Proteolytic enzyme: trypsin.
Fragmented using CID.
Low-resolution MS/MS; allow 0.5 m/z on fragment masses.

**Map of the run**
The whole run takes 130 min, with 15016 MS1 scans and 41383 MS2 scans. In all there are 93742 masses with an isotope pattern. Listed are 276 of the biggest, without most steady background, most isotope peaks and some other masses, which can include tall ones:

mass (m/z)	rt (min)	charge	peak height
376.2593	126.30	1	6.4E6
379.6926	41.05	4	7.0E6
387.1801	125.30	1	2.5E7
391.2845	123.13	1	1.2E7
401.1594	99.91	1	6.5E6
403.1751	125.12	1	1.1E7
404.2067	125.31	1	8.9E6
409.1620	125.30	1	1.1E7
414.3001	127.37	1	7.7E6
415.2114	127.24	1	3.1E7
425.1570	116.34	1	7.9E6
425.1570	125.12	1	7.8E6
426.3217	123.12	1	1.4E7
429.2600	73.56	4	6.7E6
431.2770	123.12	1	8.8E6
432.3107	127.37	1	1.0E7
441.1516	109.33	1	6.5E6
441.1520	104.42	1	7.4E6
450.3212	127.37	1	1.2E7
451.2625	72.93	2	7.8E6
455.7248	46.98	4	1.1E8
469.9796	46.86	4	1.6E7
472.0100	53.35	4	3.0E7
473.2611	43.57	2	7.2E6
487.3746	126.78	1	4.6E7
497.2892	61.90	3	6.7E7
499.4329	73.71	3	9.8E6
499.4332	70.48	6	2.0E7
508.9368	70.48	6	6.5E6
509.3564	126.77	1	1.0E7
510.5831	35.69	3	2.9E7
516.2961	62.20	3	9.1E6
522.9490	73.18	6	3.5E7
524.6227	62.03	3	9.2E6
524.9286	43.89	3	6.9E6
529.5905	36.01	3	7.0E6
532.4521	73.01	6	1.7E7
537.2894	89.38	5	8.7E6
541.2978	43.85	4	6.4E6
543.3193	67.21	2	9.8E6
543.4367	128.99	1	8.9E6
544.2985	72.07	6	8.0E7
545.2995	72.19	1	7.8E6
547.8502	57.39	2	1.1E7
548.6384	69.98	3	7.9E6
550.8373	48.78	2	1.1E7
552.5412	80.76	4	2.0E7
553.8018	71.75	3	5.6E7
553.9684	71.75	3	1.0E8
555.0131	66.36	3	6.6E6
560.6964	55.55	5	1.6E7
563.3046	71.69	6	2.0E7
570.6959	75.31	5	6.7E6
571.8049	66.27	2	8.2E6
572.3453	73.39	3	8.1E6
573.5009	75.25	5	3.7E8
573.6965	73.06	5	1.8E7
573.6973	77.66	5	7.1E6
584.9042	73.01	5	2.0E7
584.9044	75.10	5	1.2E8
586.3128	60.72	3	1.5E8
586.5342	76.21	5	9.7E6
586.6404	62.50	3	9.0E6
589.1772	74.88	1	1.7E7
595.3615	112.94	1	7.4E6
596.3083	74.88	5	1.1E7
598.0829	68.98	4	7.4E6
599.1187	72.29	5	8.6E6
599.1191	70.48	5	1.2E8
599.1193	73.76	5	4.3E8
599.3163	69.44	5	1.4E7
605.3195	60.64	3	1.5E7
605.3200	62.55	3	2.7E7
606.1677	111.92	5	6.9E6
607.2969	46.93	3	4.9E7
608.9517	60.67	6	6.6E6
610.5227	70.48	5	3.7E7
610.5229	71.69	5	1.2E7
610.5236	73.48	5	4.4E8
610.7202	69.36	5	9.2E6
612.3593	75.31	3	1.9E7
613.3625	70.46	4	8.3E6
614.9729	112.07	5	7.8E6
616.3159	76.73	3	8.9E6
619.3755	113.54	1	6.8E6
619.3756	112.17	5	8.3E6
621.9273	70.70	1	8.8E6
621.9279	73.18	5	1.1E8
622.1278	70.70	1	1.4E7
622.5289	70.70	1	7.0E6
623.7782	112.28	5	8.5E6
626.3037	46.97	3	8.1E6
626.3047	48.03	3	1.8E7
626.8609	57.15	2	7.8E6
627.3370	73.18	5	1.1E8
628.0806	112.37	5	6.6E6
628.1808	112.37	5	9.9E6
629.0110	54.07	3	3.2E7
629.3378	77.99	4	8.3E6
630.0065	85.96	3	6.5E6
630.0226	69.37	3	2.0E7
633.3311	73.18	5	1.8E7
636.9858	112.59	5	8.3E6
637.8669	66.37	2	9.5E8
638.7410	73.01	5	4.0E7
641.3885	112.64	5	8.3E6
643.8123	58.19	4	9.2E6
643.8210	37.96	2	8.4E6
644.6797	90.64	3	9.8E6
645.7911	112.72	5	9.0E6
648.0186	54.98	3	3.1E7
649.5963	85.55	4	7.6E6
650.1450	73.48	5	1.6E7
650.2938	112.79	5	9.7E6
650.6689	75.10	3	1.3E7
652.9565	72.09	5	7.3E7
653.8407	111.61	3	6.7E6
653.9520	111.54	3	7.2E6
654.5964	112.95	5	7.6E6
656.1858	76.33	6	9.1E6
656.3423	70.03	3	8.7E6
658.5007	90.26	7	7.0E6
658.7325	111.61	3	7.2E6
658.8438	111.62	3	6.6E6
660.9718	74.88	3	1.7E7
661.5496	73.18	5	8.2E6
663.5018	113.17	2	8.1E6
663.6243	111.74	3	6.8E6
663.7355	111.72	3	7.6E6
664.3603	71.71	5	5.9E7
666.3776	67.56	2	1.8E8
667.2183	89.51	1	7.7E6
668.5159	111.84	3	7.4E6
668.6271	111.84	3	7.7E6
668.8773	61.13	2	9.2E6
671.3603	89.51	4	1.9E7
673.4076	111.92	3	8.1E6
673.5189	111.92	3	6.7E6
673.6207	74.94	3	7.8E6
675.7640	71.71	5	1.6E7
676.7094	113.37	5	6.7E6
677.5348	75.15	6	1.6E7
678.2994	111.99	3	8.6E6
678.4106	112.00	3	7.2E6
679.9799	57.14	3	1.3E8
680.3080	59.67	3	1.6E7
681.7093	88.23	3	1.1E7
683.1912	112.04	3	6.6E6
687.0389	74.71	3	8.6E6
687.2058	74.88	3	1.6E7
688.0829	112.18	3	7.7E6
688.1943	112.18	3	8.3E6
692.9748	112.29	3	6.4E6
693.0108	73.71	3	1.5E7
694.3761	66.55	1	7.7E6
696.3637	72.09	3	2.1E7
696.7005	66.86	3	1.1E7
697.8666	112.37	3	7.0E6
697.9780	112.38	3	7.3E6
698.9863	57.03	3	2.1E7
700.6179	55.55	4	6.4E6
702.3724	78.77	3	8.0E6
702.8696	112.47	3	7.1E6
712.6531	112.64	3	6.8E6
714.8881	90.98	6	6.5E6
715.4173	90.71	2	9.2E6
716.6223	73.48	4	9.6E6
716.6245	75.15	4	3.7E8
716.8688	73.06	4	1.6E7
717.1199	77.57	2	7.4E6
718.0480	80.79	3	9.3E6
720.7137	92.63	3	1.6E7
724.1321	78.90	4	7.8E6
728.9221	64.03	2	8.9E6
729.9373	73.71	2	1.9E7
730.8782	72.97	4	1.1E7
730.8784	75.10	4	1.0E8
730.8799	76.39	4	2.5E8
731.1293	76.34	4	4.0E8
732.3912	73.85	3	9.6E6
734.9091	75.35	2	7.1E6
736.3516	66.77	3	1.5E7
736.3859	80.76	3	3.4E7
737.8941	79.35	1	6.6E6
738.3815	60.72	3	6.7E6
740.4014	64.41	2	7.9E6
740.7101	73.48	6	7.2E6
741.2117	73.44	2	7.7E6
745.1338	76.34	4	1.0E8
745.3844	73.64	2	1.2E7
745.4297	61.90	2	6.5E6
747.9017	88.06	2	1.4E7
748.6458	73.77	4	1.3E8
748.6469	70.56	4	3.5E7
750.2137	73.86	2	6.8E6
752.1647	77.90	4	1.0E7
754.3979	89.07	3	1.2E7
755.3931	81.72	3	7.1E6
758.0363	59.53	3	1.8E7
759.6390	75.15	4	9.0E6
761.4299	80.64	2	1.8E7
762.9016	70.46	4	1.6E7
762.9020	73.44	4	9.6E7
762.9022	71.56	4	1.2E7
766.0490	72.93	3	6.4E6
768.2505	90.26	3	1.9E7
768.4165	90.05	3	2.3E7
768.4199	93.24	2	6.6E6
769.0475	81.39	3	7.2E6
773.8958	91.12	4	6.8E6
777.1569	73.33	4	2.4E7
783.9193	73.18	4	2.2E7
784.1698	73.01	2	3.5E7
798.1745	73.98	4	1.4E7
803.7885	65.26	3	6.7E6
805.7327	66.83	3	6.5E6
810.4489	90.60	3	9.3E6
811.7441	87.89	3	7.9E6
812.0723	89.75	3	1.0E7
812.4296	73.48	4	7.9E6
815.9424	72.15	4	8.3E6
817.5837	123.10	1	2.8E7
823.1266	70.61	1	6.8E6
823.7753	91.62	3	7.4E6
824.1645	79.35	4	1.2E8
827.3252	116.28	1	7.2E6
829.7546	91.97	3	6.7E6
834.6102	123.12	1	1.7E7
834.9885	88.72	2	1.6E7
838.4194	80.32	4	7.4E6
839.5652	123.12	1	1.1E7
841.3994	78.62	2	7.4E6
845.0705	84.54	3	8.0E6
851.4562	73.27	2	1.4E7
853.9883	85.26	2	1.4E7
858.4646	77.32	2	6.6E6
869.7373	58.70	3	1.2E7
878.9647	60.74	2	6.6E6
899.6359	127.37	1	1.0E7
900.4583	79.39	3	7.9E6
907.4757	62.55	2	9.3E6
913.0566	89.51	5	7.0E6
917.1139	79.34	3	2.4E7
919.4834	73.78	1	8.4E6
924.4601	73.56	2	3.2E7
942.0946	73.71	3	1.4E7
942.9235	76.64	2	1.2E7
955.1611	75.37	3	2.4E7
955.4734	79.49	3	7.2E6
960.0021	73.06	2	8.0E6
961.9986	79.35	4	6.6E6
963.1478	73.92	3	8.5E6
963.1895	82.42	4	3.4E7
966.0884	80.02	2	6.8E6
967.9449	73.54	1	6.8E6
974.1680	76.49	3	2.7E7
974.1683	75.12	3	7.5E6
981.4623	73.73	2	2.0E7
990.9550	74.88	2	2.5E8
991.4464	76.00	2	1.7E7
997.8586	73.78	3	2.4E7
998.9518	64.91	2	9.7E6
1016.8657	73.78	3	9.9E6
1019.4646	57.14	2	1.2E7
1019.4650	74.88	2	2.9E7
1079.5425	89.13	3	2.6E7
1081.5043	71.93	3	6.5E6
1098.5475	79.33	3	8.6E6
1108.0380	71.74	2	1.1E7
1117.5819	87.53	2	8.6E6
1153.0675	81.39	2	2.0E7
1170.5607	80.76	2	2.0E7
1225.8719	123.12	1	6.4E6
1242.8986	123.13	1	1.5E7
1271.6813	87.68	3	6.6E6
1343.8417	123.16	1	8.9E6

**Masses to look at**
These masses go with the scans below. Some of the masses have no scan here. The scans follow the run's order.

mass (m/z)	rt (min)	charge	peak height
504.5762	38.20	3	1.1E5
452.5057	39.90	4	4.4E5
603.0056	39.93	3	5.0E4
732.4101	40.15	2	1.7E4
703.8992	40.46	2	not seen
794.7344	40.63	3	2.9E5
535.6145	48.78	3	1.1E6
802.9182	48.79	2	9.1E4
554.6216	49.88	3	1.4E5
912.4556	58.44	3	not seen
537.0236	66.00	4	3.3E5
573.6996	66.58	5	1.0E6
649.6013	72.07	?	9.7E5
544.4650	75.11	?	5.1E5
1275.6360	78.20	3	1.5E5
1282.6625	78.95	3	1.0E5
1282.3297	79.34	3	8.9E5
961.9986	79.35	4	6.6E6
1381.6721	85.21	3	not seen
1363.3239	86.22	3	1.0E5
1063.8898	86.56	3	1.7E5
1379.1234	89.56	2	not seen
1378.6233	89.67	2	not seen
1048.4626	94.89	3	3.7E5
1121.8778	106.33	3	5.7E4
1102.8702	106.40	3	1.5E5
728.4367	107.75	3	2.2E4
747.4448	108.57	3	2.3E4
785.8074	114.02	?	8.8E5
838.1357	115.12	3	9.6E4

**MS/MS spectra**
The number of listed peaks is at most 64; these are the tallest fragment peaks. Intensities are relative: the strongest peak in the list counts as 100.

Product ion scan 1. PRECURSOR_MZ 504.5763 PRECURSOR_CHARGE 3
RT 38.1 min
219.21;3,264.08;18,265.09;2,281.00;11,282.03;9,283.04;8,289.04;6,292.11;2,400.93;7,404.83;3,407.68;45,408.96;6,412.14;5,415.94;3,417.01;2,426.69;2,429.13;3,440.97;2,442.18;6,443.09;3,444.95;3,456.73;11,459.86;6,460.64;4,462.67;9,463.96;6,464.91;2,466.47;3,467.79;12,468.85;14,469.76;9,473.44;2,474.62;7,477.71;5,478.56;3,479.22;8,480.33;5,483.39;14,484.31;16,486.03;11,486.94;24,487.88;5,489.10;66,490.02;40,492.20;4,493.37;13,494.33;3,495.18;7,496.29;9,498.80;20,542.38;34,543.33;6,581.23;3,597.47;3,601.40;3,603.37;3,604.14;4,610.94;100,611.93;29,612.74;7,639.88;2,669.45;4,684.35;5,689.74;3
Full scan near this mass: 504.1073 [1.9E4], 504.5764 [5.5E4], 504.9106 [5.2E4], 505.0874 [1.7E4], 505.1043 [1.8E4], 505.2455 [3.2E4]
Sequence: (+57.02)-SFHFQSFRENR
Estimated confidence: moderate, 70%
Peak labels: 264.08: a(2), 292.11: b(2), 407.68: y(9)+++, 429.13: b(3), 456.73: y(10)+++, 468.85: y(7)++, 498.80: precursor-H2O+++, 542.38: y(8)++, 610.94: y(9)++

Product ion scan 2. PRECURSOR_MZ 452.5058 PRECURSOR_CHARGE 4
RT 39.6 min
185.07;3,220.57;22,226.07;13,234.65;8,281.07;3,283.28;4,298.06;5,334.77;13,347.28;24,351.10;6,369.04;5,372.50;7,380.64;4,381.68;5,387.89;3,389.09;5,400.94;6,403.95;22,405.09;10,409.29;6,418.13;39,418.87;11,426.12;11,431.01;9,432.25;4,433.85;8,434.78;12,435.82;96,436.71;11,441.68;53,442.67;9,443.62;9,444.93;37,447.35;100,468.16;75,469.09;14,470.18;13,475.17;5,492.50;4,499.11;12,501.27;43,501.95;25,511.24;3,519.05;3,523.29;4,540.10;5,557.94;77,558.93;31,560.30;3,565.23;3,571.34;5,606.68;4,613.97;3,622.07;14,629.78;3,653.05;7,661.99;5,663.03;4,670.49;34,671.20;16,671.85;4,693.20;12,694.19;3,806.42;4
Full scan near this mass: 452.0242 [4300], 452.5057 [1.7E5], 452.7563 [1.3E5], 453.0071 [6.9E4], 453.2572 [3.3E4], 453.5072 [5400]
Sequence: HC(+57.02)AVPQLIATLKN(+0.98)GRK
Estimated confidence: strong, 95%
Peak labels: 298.06: b(2), 334.77: y(9)+++, 347.28: b(6)++, 351.10: b(3)-H2O, 369.04: b(3), 403.95: b(7)++, 444.93: y(8)++, 447.35: y(12)+++, 468.16: b(4), 469.09: b(4) isotope, 475.17: y(4), 501.27: y(9)++, 557.94: y(10)++, 565.23: b(5), 622.07: y(11)++, 670.49: y(12)++, 693.20: b(6), 694.19: b(6) isotope, 806.42: b(7)

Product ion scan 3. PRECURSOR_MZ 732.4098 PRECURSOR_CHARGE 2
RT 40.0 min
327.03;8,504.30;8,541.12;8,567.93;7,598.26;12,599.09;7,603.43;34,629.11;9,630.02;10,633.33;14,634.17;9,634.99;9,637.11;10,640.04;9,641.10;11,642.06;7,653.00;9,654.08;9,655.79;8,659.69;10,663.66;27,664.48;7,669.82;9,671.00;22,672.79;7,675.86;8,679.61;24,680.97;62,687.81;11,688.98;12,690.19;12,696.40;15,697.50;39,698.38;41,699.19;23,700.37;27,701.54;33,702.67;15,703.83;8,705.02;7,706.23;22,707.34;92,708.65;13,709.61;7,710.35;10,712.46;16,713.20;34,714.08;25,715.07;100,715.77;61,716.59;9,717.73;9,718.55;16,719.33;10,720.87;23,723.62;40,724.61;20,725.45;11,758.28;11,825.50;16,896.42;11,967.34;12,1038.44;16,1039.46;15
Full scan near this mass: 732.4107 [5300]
Sequence: VVAGVAAALAHKYH(+57.02)
Estimated confidence: very weak, 30%
Not ruled out: VVAGVAAALAHK(+57.02)YH, very weak, 5%
Too few site-determining ions to place the modification firmly.
Peak labels, assuming the first: 327.03: b(4), 504.30: y(3), 712.46: y(5), 723.62: precursor-H2O++, 825.50: y(6), 896.42: y(7), 1038.44: y(9)

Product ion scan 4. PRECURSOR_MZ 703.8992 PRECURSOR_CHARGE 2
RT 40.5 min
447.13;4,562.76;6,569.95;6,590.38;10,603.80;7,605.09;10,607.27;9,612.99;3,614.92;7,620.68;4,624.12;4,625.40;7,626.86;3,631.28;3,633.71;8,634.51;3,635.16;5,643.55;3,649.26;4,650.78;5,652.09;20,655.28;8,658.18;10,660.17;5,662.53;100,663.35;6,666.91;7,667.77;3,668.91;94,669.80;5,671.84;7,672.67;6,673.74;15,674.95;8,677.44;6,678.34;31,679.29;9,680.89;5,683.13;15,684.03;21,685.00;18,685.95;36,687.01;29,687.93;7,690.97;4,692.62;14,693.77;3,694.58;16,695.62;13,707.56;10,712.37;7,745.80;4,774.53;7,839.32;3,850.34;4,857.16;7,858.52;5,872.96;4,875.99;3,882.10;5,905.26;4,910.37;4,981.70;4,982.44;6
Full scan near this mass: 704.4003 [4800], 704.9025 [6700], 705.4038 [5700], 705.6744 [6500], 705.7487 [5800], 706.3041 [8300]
Sequence: VVAGVAAALAHKYH
Estimated confidence: moderate, 75%
Not ruled out: MTRLRVTTTATR, very weak, 5%
More than one sequence is compatible with the scan.
Peak labels, assuming the first: 447.13: y(3), 605.09: y(12)++, 655.28: y(5)

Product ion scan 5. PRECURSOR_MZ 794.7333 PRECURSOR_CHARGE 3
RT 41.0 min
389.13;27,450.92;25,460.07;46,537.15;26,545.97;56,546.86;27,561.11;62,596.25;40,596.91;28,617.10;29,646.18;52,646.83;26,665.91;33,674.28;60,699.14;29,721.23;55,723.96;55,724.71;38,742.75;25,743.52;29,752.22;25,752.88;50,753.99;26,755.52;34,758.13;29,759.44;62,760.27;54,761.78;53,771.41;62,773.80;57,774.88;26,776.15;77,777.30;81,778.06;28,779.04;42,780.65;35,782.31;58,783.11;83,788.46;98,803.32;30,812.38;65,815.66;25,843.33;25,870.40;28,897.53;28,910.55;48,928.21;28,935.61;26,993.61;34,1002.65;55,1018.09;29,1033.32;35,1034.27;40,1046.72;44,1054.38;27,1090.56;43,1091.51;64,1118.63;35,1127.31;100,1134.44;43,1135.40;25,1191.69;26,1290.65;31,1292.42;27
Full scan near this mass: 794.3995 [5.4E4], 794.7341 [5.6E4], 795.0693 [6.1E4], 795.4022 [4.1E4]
Sequence: KM(+15.99)NLESSERTVSDLTASLQEK
Estimated confidence: strong, 90%
Peak labels: 596.25: y(11)++, 596.91: b(10)++, 646.18: b(11)++ or y(12)++, 724.71: y(13)++, 752.22: y(20)+++, 776.15: y(7), 935.61: b(8), 1054.38: y(19)++ or b(19)++, 1091.51: y(10) or b(9), 1118.63: b(20)++

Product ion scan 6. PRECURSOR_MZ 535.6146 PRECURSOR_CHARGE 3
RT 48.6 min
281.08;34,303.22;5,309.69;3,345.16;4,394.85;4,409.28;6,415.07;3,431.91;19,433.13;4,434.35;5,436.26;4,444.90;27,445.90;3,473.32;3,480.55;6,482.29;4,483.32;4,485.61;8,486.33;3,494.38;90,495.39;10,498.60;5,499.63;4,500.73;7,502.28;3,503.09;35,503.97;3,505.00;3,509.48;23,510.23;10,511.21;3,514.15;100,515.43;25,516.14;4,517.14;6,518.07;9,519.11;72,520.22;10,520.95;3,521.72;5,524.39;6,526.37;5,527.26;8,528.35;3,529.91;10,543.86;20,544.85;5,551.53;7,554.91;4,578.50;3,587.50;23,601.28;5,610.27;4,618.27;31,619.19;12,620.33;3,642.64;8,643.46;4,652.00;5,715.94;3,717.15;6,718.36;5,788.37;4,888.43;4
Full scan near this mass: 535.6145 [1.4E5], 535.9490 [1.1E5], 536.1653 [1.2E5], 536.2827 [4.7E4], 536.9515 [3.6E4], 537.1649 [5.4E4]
Sequence: RWQAFQAVVSEQR
Estimated confidence: very strong, 99%
Peak labels: 303.22: y(2), 431.91: y(3), 444.90: b(7)++, 485.61: b(8)-NH3++ or b(8)-H2O++, 494.38: b(8)++, 514.15: a(4), 519.11: y(4), 520.22: y(4) isotope, 529.91: precursor-H2O+++, 543.86: b(9)++, 587.50: b(10)++, 618.27: y(5), 619.19: y(5) isotope, 717.15: y(6), 788.37: y(7), 888.43: b(7)

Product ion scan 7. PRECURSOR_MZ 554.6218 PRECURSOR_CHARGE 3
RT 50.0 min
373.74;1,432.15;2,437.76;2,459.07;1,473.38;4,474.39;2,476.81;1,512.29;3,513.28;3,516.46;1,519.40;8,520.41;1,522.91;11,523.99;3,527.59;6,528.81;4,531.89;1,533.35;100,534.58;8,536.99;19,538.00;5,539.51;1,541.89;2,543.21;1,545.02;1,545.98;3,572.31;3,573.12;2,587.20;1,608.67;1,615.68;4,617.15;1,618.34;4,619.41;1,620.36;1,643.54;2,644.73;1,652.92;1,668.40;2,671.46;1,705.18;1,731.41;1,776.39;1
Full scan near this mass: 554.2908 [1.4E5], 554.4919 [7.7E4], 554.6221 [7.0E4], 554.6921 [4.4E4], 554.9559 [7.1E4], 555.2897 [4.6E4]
Against scan 6, the neutral mass is about 57.02 Da heavier. The peaks in common include that scan's y(3), y(4) and y(5). Moved by the same mass, divided by the ion's charge: scan 6's b(7)++ to 473.38, b(8)++ to 522.91, b(9)++ to 572.31.
Sequence: (+57.02)-RWQAFQAVVSEQR
Estimated confidence: weak, 55%
Peak labels: 432.15: y(3), 473.38: b(7)++, 519.40: y(4), 520.41: y(4) isotope, 522.91: b(8)++, 572.31: b(9)++, 618.34: y(5), 619.41: y(5) isotope

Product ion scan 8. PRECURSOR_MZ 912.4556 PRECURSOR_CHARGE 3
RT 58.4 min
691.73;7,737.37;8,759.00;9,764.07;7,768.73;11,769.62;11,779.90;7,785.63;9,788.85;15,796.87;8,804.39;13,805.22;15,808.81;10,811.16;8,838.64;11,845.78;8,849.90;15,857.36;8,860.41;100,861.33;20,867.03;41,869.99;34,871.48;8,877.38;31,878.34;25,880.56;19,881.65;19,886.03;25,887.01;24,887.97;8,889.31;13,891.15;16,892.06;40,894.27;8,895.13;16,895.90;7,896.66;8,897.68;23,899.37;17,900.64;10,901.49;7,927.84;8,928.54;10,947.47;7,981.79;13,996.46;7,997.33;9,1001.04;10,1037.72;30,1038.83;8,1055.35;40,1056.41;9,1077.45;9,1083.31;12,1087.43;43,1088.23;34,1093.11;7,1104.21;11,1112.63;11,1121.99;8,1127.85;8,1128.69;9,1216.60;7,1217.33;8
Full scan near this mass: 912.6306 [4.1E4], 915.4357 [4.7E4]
Sequence: no confident match

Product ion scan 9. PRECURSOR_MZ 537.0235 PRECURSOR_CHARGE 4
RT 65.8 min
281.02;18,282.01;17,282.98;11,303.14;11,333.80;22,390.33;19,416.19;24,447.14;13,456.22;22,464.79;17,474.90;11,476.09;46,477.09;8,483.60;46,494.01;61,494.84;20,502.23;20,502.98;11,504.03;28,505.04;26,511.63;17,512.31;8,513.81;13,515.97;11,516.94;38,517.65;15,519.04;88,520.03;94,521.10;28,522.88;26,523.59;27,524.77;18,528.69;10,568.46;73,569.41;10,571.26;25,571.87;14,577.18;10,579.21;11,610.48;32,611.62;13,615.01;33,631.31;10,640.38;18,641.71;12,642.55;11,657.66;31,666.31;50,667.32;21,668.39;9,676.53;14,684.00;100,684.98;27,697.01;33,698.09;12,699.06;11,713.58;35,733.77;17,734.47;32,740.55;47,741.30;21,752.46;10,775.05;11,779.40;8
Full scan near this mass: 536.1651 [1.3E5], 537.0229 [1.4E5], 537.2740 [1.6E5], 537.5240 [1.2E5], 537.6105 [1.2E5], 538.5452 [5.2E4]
Sequence: (+57.02)-KYEGGRELNDFISYLQR
Estimated confidence: weak, 40%
Not ruled out: KYEGGRE(+57.02)LNDFISYLQR, very weak, 5%; KYE(+57.02)GGRELNDFISYLQR, very weak, 5%
Too few site-determining ions to place the modification firmly.
Peak labels, assuming the first: 303.14: y(2), 416.19: y(3), 494.01: b(12)+++, 512.31: y(8)-H2O++, 579.21: y(4), 610.48: b(10)++, 666.31: y(5), 667.32: y(5) isotope, 684.00: b(11)++, 740.55: b(12)++, 779.40: y(6)

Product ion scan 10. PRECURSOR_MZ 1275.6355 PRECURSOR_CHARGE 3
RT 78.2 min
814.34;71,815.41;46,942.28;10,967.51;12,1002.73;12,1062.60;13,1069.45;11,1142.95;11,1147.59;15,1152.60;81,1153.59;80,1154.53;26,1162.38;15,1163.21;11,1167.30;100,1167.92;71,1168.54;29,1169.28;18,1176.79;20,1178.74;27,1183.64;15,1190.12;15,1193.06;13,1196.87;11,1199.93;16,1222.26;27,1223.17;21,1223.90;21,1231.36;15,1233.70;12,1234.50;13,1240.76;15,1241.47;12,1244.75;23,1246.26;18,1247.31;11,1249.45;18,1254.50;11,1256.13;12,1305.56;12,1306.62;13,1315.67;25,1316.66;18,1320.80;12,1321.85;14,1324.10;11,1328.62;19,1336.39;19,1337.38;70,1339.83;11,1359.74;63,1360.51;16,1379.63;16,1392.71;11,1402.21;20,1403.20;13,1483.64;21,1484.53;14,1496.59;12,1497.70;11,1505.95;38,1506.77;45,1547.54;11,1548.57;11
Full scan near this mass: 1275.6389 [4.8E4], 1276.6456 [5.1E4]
Sequence: QVYQIVKPLNPNFC(+57.02)FLQC(+57.02)TSAYPLQPEDANLR via the M+1 peak
Estimated confidence: weak, 45%
Not ruled out: QVYQIVKPLNPNFC(+57.02)FLQ(+0.98)C(+57.02)TSAYPLQPEDANLR, very weak, 15%; QVYQIVKPLNPN(+0.98)FC(+57.02)FLQC(+57.02)TSAYPLQPEDANLR, very weak, 15%
Peak labels, assuming the first: 814.34: y(7), 815.41: y(7) isotope, 942.28: y(8), 1152.60: y(10), 1167.30: b(19)-H2O++, 1183.64: b(10), 1315.67: y(11), 1316.66: y(11) isotope, 1505.95: b(25)++, 1547.54: y(26)++

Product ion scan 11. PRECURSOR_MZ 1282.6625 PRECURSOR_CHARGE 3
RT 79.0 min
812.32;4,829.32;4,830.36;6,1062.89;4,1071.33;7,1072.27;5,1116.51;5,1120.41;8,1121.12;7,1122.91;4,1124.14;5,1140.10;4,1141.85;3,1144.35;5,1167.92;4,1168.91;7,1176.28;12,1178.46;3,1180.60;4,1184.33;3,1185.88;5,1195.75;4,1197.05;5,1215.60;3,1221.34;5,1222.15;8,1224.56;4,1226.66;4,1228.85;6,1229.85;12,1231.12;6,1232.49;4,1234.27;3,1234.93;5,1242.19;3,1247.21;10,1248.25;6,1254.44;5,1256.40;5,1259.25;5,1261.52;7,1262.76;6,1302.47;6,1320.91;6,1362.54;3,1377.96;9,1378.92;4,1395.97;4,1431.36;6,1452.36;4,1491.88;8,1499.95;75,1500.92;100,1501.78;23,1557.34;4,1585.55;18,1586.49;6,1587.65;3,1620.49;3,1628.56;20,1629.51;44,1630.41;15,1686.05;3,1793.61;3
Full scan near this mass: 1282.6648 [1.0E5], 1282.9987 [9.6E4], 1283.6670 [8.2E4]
Sequence: C(+57.02)TNTISGIPFNSISLVNVYRPGVHC(+57.02)ADVEVIATLK via the M+1 peak
Estimated confidence: moderate, 65%
Not ruled out: C(+57.02)TNTISGIPFNSISLVN(+0.98)VYRPGVHC(+57.02)ADVEVIATLK, very weak, 10%
Either deamidation, or the instrument picked a heavier isotope.
Peak labels, assuming the first: 830.36: b(8)-NH3, 1320.91: y(24)++, 1377.96: y(25)++, 1499.95: y(27)++, 1628.56: y(30)++, 1793.61: b(33)++

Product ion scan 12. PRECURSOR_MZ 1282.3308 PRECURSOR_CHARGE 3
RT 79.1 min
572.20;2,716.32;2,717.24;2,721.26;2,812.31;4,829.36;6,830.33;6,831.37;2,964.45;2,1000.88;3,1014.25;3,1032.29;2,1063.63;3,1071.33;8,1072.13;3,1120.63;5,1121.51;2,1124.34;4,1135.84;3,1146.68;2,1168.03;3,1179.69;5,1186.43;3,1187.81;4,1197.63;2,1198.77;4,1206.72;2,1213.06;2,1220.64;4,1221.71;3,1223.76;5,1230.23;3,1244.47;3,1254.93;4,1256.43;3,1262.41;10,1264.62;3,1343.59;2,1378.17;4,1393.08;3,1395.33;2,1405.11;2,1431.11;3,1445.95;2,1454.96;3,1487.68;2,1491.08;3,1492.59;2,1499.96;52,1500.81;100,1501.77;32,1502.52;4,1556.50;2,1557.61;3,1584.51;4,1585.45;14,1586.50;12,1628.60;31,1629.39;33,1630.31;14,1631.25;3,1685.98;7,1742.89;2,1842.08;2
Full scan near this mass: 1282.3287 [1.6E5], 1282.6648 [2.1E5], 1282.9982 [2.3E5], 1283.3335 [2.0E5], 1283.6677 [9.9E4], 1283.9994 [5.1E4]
Sequence: C(+57.02)TNTISGIPFNSISLVNVYRPGVHC(+57.02)ADVEVIATLK
Estimated confidence: strong, 90%
Peak labels: 572.20: b(5)-H2O, 716.32: b(7)-H2O, 829.36: b(8)-H2O, 830.33: b(8)-NH3, 831.37: b(8)-NH3 isotope, 964.45: y(17)++, 1014.25: y(18)++, 1071.33: y(19)++, 1120.63: y(20)++, 1220.64: y(22)++, 1454.96: y(13), 1492.59: b(14), 1499.96: y(27)++, 1556.50: y(28)++, 1628.60: y(30)++, 1742.89: b(32)++

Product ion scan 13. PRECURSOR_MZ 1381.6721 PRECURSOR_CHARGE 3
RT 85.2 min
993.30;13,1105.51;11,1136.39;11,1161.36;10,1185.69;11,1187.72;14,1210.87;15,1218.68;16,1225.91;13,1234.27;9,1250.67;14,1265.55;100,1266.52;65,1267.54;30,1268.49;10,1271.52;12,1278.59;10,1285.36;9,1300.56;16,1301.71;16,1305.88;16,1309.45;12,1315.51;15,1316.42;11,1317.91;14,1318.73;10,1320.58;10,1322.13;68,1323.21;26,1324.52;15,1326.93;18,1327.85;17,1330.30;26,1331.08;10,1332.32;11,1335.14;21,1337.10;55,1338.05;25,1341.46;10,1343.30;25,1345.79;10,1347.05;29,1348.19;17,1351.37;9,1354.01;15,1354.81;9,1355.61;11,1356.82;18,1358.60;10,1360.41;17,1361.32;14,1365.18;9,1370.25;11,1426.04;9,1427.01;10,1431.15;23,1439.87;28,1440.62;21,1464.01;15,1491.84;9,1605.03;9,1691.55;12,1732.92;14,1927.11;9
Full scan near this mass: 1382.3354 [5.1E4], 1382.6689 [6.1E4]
Sequence: (+57.02)-AYSGSQIDILIDQGKDDEFLSNGQLLPDNFIAAC(+57.02)TEK
Estimated confidence: very weak, 35%
Peak labels: 1105.51: b(10), 1218.68: b(11), 1234.27: b(22)++, 1265.55: y(11), 1266.52: y(11) isotope, 1326.93: b(24)++, 1439.87: b(26)++, 1491.84: y(13), 1732.92: b(31)++

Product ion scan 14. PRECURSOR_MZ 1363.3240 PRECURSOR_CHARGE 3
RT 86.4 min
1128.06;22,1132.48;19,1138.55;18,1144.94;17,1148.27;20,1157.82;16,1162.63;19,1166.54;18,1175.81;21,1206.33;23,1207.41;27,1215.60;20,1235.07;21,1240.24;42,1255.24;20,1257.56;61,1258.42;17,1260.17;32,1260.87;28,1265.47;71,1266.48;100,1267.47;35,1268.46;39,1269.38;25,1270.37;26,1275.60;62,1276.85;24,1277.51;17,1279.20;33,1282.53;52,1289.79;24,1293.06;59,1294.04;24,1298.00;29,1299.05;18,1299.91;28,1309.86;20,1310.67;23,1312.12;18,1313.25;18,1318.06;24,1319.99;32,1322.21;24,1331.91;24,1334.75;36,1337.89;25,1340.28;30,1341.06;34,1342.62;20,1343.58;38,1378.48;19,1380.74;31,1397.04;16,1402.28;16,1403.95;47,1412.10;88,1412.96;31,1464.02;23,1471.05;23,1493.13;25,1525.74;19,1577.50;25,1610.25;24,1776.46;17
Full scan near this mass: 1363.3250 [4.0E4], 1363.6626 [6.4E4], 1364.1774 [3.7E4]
Sequence: unidentified

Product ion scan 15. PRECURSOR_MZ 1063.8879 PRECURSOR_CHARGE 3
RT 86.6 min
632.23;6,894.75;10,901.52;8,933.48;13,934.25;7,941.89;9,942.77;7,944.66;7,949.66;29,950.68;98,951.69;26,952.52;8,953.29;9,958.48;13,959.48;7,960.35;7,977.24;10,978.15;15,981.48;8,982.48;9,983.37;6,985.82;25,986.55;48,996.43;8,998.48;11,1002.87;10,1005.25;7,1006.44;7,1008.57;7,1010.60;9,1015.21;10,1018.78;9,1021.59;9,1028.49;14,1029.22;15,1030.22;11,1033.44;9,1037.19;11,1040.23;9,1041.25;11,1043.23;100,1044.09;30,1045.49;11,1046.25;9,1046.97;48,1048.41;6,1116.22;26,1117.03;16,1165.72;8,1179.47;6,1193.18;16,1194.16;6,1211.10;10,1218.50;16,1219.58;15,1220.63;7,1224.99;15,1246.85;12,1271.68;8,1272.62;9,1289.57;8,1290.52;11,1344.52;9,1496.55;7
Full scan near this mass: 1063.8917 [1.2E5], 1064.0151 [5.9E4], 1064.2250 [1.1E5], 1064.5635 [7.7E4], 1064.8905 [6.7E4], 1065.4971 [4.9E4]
Sequence: TAELSPFIVFIAPTDQGTQTEALQQLQKD
Estimated confidence: weak, 45%
Peak labels: 894.75: b(17)++, 950.68: y(17)++, 958.48: b(9), 959.48: b(9) isotope, 986.55: y(18)++, 1043.23: y(19)++, 1218.50: b(11), 1219.58: b(11) isotope, 1289.57: b(12), 1344.52: b(25)++ or y(24)++

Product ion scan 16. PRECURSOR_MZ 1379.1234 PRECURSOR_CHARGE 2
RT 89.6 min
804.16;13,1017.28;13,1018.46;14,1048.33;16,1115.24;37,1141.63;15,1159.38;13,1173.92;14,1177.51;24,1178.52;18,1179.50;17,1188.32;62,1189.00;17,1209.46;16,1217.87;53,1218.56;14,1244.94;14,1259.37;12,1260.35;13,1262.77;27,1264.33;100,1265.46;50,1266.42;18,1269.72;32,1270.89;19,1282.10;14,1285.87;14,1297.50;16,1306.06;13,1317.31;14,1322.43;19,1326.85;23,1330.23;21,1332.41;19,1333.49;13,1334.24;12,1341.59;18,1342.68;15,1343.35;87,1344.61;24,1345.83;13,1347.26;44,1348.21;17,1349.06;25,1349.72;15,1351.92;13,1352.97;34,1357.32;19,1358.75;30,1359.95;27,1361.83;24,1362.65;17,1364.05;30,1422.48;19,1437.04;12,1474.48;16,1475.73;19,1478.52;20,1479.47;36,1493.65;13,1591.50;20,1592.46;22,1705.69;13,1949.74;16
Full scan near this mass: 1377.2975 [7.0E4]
Sequence: MSYPETVDEILDVSEDEGDELVGSK via the M+1 peak
Estimated confidence: strong, 90%
Peak labels: 804.16: y(8), 1048.33: y(10), 1159.38: y(11)-H2O, 1177.51: y(11), 1178.52: y(11) isotope, 1188.32: y(22)++, 1264.33: y(12), 1265.46: y(12) isotope, 1269.72: y(23)++, 1474.48: b(13)-H2O, 1478.52: y(14), 1591.50: y(15), 1592.46: y(15) isotope

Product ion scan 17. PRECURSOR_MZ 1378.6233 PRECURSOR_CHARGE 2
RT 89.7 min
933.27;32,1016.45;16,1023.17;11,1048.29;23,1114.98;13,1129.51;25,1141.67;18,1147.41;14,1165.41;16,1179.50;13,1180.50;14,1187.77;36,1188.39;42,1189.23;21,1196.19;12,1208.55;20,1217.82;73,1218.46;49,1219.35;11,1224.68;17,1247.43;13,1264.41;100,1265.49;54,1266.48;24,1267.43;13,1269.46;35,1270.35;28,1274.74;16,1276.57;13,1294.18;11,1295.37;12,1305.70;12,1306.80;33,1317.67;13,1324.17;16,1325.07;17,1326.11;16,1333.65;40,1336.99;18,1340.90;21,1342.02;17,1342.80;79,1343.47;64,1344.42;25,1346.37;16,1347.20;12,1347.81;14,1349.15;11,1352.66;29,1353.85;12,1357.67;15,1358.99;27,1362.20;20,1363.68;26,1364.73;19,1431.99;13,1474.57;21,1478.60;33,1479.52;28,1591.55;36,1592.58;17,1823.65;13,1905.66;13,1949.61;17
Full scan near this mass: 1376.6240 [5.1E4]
Sequence: MSYPETVDEILDVSEDEGDELVGSK
Estimated confidence: strong, 90%
Peak labels: 933.27: y(9), 1048.29: y(10), 1147.41: b(10)-H2O, 1165.41: b(10), 1188.39: y(22)++, 1247.43: y(12)-NH3, 1264.41: y(12), 1265.49: y(12) isotope, 1269.46: y(23)++, 1474.57: b(13)-H2O, 1478.60: y(14), 1479.52: y(14) isotope, 1591.55: y(15), 1592.58: y(15) isotope, 1823.65: b(16)

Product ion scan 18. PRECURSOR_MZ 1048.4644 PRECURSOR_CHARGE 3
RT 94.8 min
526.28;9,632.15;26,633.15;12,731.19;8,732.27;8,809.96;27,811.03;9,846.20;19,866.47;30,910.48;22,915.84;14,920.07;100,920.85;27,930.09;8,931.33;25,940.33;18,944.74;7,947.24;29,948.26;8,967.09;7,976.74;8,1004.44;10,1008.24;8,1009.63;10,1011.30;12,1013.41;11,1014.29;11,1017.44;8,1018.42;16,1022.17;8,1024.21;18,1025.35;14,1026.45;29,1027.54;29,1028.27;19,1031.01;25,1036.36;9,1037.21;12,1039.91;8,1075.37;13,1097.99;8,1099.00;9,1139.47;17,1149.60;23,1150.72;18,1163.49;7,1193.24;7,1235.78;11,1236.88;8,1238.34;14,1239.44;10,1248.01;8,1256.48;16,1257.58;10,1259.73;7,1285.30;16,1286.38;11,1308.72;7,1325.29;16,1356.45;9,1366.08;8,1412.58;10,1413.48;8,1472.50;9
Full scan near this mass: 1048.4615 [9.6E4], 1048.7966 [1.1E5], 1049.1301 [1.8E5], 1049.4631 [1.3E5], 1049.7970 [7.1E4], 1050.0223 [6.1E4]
Sequence: none found

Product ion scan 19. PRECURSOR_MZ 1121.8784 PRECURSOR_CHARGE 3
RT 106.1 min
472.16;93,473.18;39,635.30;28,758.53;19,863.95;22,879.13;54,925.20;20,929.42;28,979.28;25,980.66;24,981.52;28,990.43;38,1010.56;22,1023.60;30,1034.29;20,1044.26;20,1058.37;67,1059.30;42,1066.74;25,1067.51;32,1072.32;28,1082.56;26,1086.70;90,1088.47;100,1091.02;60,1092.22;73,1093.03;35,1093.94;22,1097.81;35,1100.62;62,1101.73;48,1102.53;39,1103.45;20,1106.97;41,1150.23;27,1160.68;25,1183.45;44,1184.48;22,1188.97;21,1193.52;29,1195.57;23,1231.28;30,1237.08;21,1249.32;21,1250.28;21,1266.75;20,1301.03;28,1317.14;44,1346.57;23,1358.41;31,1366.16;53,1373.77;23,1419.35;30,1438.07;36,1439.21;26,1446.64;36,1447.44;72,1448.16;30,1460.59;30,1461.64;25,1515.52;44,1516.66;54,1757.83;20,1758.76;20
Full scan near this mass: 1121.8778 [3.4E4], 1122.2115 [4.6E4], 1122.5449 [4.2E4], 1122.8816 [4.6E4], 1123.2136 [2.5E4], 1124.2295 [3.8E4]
Sequence: (+57.02)-AFAGDIANQLATDAVQIFGGYGFNTEYPVEK
Estimated confidence: very weak, 25%
Peak labels: 472.16: y(4), 473.18: y(4) isotope, 635.30: y(5), 758.53: b(15)++, 879.13: b(17)++, 925.20: y(16)++, 979.28: y(8), 1058.37: b(10), 1059.30: b(10) isotope, 1067.51: y(19)++, 1091.02: b(21)++, 1183.45: y(10), 1184.48: y(10) isotope, 1193.52: b(23)++, 1301.03: b(25)++, 1346.57: y(11), 1446.64: b(27)++, 1460.59: y(13), 1461.64: y(13) isotope, 1515.52: b(15)

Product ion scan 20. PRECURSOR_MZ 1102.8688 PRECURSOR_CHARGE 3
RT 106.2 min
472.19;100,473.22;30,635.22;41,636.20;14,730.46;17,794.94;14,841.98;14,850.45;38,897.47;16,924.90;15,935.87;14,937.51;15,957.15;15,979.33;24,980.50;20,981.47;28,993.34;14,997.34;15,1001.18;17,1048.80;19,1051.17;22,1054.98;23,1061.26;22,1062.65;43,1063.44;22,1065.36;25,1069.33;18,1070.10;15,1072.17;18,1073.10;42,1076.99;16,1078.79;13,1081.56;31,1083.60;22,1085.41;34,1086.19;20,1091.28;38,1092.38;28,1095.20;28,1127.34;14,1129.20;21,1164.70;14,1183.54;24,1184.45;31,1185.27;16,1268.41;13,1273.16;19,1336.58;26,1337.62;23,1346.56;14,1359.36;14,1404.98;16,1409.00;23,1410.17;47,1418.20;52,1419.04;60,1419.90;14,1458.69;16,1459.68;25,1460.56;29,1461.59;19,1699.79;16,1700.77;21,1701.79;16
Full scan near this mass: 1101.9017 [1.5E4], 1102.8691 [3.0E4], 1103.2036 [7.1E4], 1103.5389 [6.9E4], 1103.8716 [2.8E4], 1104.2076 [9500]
Sequence: AFAGDIANQLATDAVQIFGGYGFNTEYPVEK
Estimated confidence: strong, 90%
Peak labels: 472.19: y(4), 473.22: y(4) isotope, 635.22: y(5), 636.20: y(5) isotope, 850.45: b(17)++, 924.90: y(16)++, 979.33: y(8), 1062.65: b(21)++, 1091.28: b(22)++, 1164.70: b(23)++, 1183.54: y(10), 1336.58: b(26)++, 1346.56: y(11), 1418.20: b(27)++, 1458.69: b(15), 1460.56: y(13), 1461.59: y(13) isotope, 1699.79: b(17)

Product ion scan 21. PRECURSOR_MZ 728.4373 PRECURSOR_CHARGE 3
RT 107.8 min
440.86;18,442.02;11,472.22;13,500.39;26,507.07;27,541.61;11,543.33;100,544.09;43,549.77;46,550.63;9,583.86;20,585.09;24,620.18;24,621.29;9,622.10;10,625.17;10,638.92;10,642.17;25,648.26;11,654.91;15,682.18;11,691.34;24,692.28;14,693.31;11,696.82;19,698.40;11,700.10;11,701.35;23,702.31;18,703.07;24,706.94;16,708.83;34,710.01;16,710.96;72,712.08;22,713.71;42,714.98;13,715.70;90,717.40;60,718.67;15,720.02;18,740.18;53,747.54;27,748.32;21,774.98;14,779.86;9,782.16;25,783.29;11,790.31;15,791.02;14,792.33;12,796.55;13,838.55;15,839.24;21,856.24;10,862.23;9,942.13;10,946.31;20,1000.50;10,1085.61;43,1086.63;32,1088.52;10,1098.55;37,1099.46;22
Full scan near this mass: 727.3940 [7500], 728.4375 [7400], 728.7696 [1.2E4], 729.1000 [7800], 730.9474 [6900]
Sequence: QIQIAQLFGVPVVVALNVFK
Estimated confidence: strong, 90%
Peak labels: 543.33: y(10)++, 549.77: b(10)++, 620.18: y(5), 691.34: y(6), 692.28: y(6) isotope, 790.31: y(7), 1085.61: y(10), 1086.63: y(10) isotope, 1098.55: b(10), 1099.46: b(10) isotope

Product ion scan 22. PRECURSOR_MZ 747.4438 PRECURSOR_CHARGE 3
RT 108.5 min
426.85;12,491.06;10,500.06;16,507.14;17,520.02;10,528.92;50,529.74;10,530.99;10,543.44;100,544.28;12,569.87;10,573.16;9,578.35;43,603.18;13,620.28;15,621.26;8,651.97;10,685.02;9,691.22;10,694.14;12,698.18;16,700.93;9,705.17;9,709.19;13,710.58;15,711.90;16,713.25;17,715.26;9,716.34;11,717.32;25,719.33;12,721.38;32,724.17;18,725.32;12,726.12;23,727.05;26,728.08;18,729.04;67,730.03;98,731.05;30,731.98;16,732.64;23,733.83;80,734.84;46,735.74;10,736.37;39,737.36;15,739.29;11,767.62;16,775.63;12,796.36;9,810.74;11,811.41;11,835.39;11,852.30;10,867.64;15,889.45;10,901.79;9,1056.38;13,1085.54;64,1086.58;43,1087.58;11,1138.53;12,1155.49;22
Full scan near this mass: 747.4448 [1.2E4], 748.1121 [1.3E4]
Relative to scan 21, this peptide measures about 57.02 Da heavier. The peaks in common include that scan's y(5), y(6), y(10) and y(10)++. Moved by the same mass, divided by the ion's charge: that scan's b(10) to 1155.49, b(10)++ to 578.35.
Sequence: (+57.02)-QIQIAQLFGVPVVVALNVFK
Estimated confidence: weak, 60%
Peak labels: 507.14: y(4), 528.92: b(9)++, 543.44: y(10)++, 578.35: b(10)++, 620.28: y(5), 691.22: y(6), 721.38: b(6)-H2O, 726.12: b(13)++, 739.29: b(6), 775.63: b(14)++, 835.39: b(7)-NH3, 852.30: b(7), 867.64: b(16)++, 889.45: y(8), 1056.38: b(9), 1085.54: y(10), 1086.58: y(10) isotope, 1155.49: b(10)

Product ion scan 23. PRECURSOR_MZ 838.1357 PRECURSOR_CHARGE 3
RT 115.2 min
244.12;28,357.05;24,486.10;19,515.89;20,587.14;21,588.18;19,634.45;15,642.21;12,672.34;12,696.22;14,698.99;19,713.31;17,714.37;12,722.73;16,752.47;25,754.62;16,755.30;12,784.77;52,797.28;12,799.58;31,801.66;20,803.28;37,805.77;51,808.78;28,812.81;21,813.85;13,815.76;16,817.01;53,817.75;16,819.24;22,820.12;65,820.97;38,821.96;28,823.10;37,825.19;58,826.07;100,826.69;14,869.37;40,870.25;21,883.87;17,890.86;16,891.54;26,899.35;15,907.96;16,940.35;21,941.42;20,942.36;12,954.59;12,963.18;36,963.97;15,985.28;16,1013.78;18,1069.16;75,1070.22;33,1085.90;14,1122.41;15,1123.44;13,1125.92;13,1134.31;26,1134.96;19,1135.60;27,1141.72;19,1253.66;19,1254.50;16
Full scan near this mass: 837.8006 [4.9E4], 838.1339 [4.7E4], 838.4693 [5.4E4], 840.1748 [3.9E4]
Sequence: SLRETVAQSGLVMQPTKQAQIVK
Estimated confidence: weak, 45%
Not ruled out: TWRILSLSLETQVLSLWPWAL, very weak, 10%
More than one sequence is compatible with the scan.
Peak labels, assuming the first: 244.12: y(4)++ or b(4)++, 357.05: b(3), 486.10: b(4), 587.14: b(5), 799.58: b(15)++, 954.59: b(9)-H2O or y(18)-H2O++, 1013.78: b(19)++, 1134.31: b(21)++

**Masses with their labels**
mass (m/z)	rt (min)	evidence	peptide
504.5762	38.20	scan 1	(+57.02)-SFHFQSFRENR (uncertain)
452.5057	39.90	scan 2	HC(+57.02)AVPQLIATLKN(+0.98)GRK
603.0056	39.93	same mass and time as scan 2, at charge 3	HC(+57.02)AVPQLIATLKN(+0.98)GRK
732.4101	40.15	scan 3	VVAGVAAALAHKYH(+57.02) (only a guess)
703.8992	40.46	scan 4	VVAGVAAALAHKYH (uncertain)
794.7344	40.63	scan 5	KM(+15.99)NLESSERTVSDLTASLQEK
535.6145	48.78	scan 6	RWQAFQAVVSEQR
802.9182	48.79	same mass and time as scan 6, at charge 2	RWQAFQAVVSEQR
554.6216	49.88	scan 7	(+57.02)-RWQAFQAVVSEQR (uncertain)
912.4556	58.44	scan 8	unknown
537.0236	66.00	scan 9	(+57.02)-KYEGGRELNDFISYLQR (only a guess)
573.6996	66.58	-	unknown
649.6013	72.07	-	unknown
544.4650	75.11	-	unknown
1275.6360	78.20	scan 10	QVYQIVKPLNPNFC(+57.02)FLQC(+57.02)TSAYPLQPEDANLR via the M+1 peak (only a guess)
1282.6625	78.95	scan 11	C(+57.02)TNTISGIPFNSISLVNVYRPGVHC(+57.02)ADVEVIATLK via the M+1 peak (uncertain)
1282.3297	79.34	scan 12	C(+57.02)TNTISGIPFNSISLVNVYRPGVHC(+57.02)ADVEVIATLK
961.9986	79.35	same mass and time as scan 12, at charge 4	C(+57.02)TNTISGIPFNSISLVNVYRPGVHC(+57.02)ADVEVIATLK
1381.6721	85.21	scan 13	(+57.02)-AYSGSQIDILIDQGKDDEFLSNGQLLPDNFIAAC(+57.02)TEK (only a guess)
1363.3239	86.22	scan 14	unknown
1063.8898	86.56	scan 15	TAELSPFIVFIAPTDQGTQTEALQQLQKD (only a guess)
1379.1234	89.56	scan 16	MSYPETVDEILDVSEDEGDELVGSK via the M+1 peak
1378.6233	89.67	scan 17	MSYPETVDEILDVSEDEGDELVGSK
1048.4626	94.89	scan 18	unknown
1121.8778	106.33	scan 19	(+57.02)-AFAGDIANQLATDAVQIFGGYGFNTEYPVEK (only a guess)
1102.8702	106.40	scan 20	AFAGDIANQLATDAVQIFGGYGFNTEYPVEK
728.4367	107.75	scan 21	QIQIAQLFGVPVVVALNVFK
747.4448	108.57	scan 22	(+57.02)-QIQIAQLFGVPVVVALNVFK (uncertain)
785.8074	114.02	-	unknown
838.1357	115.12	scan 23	SLRETVAQSGLVMQPTKQAQIVK (only a guess)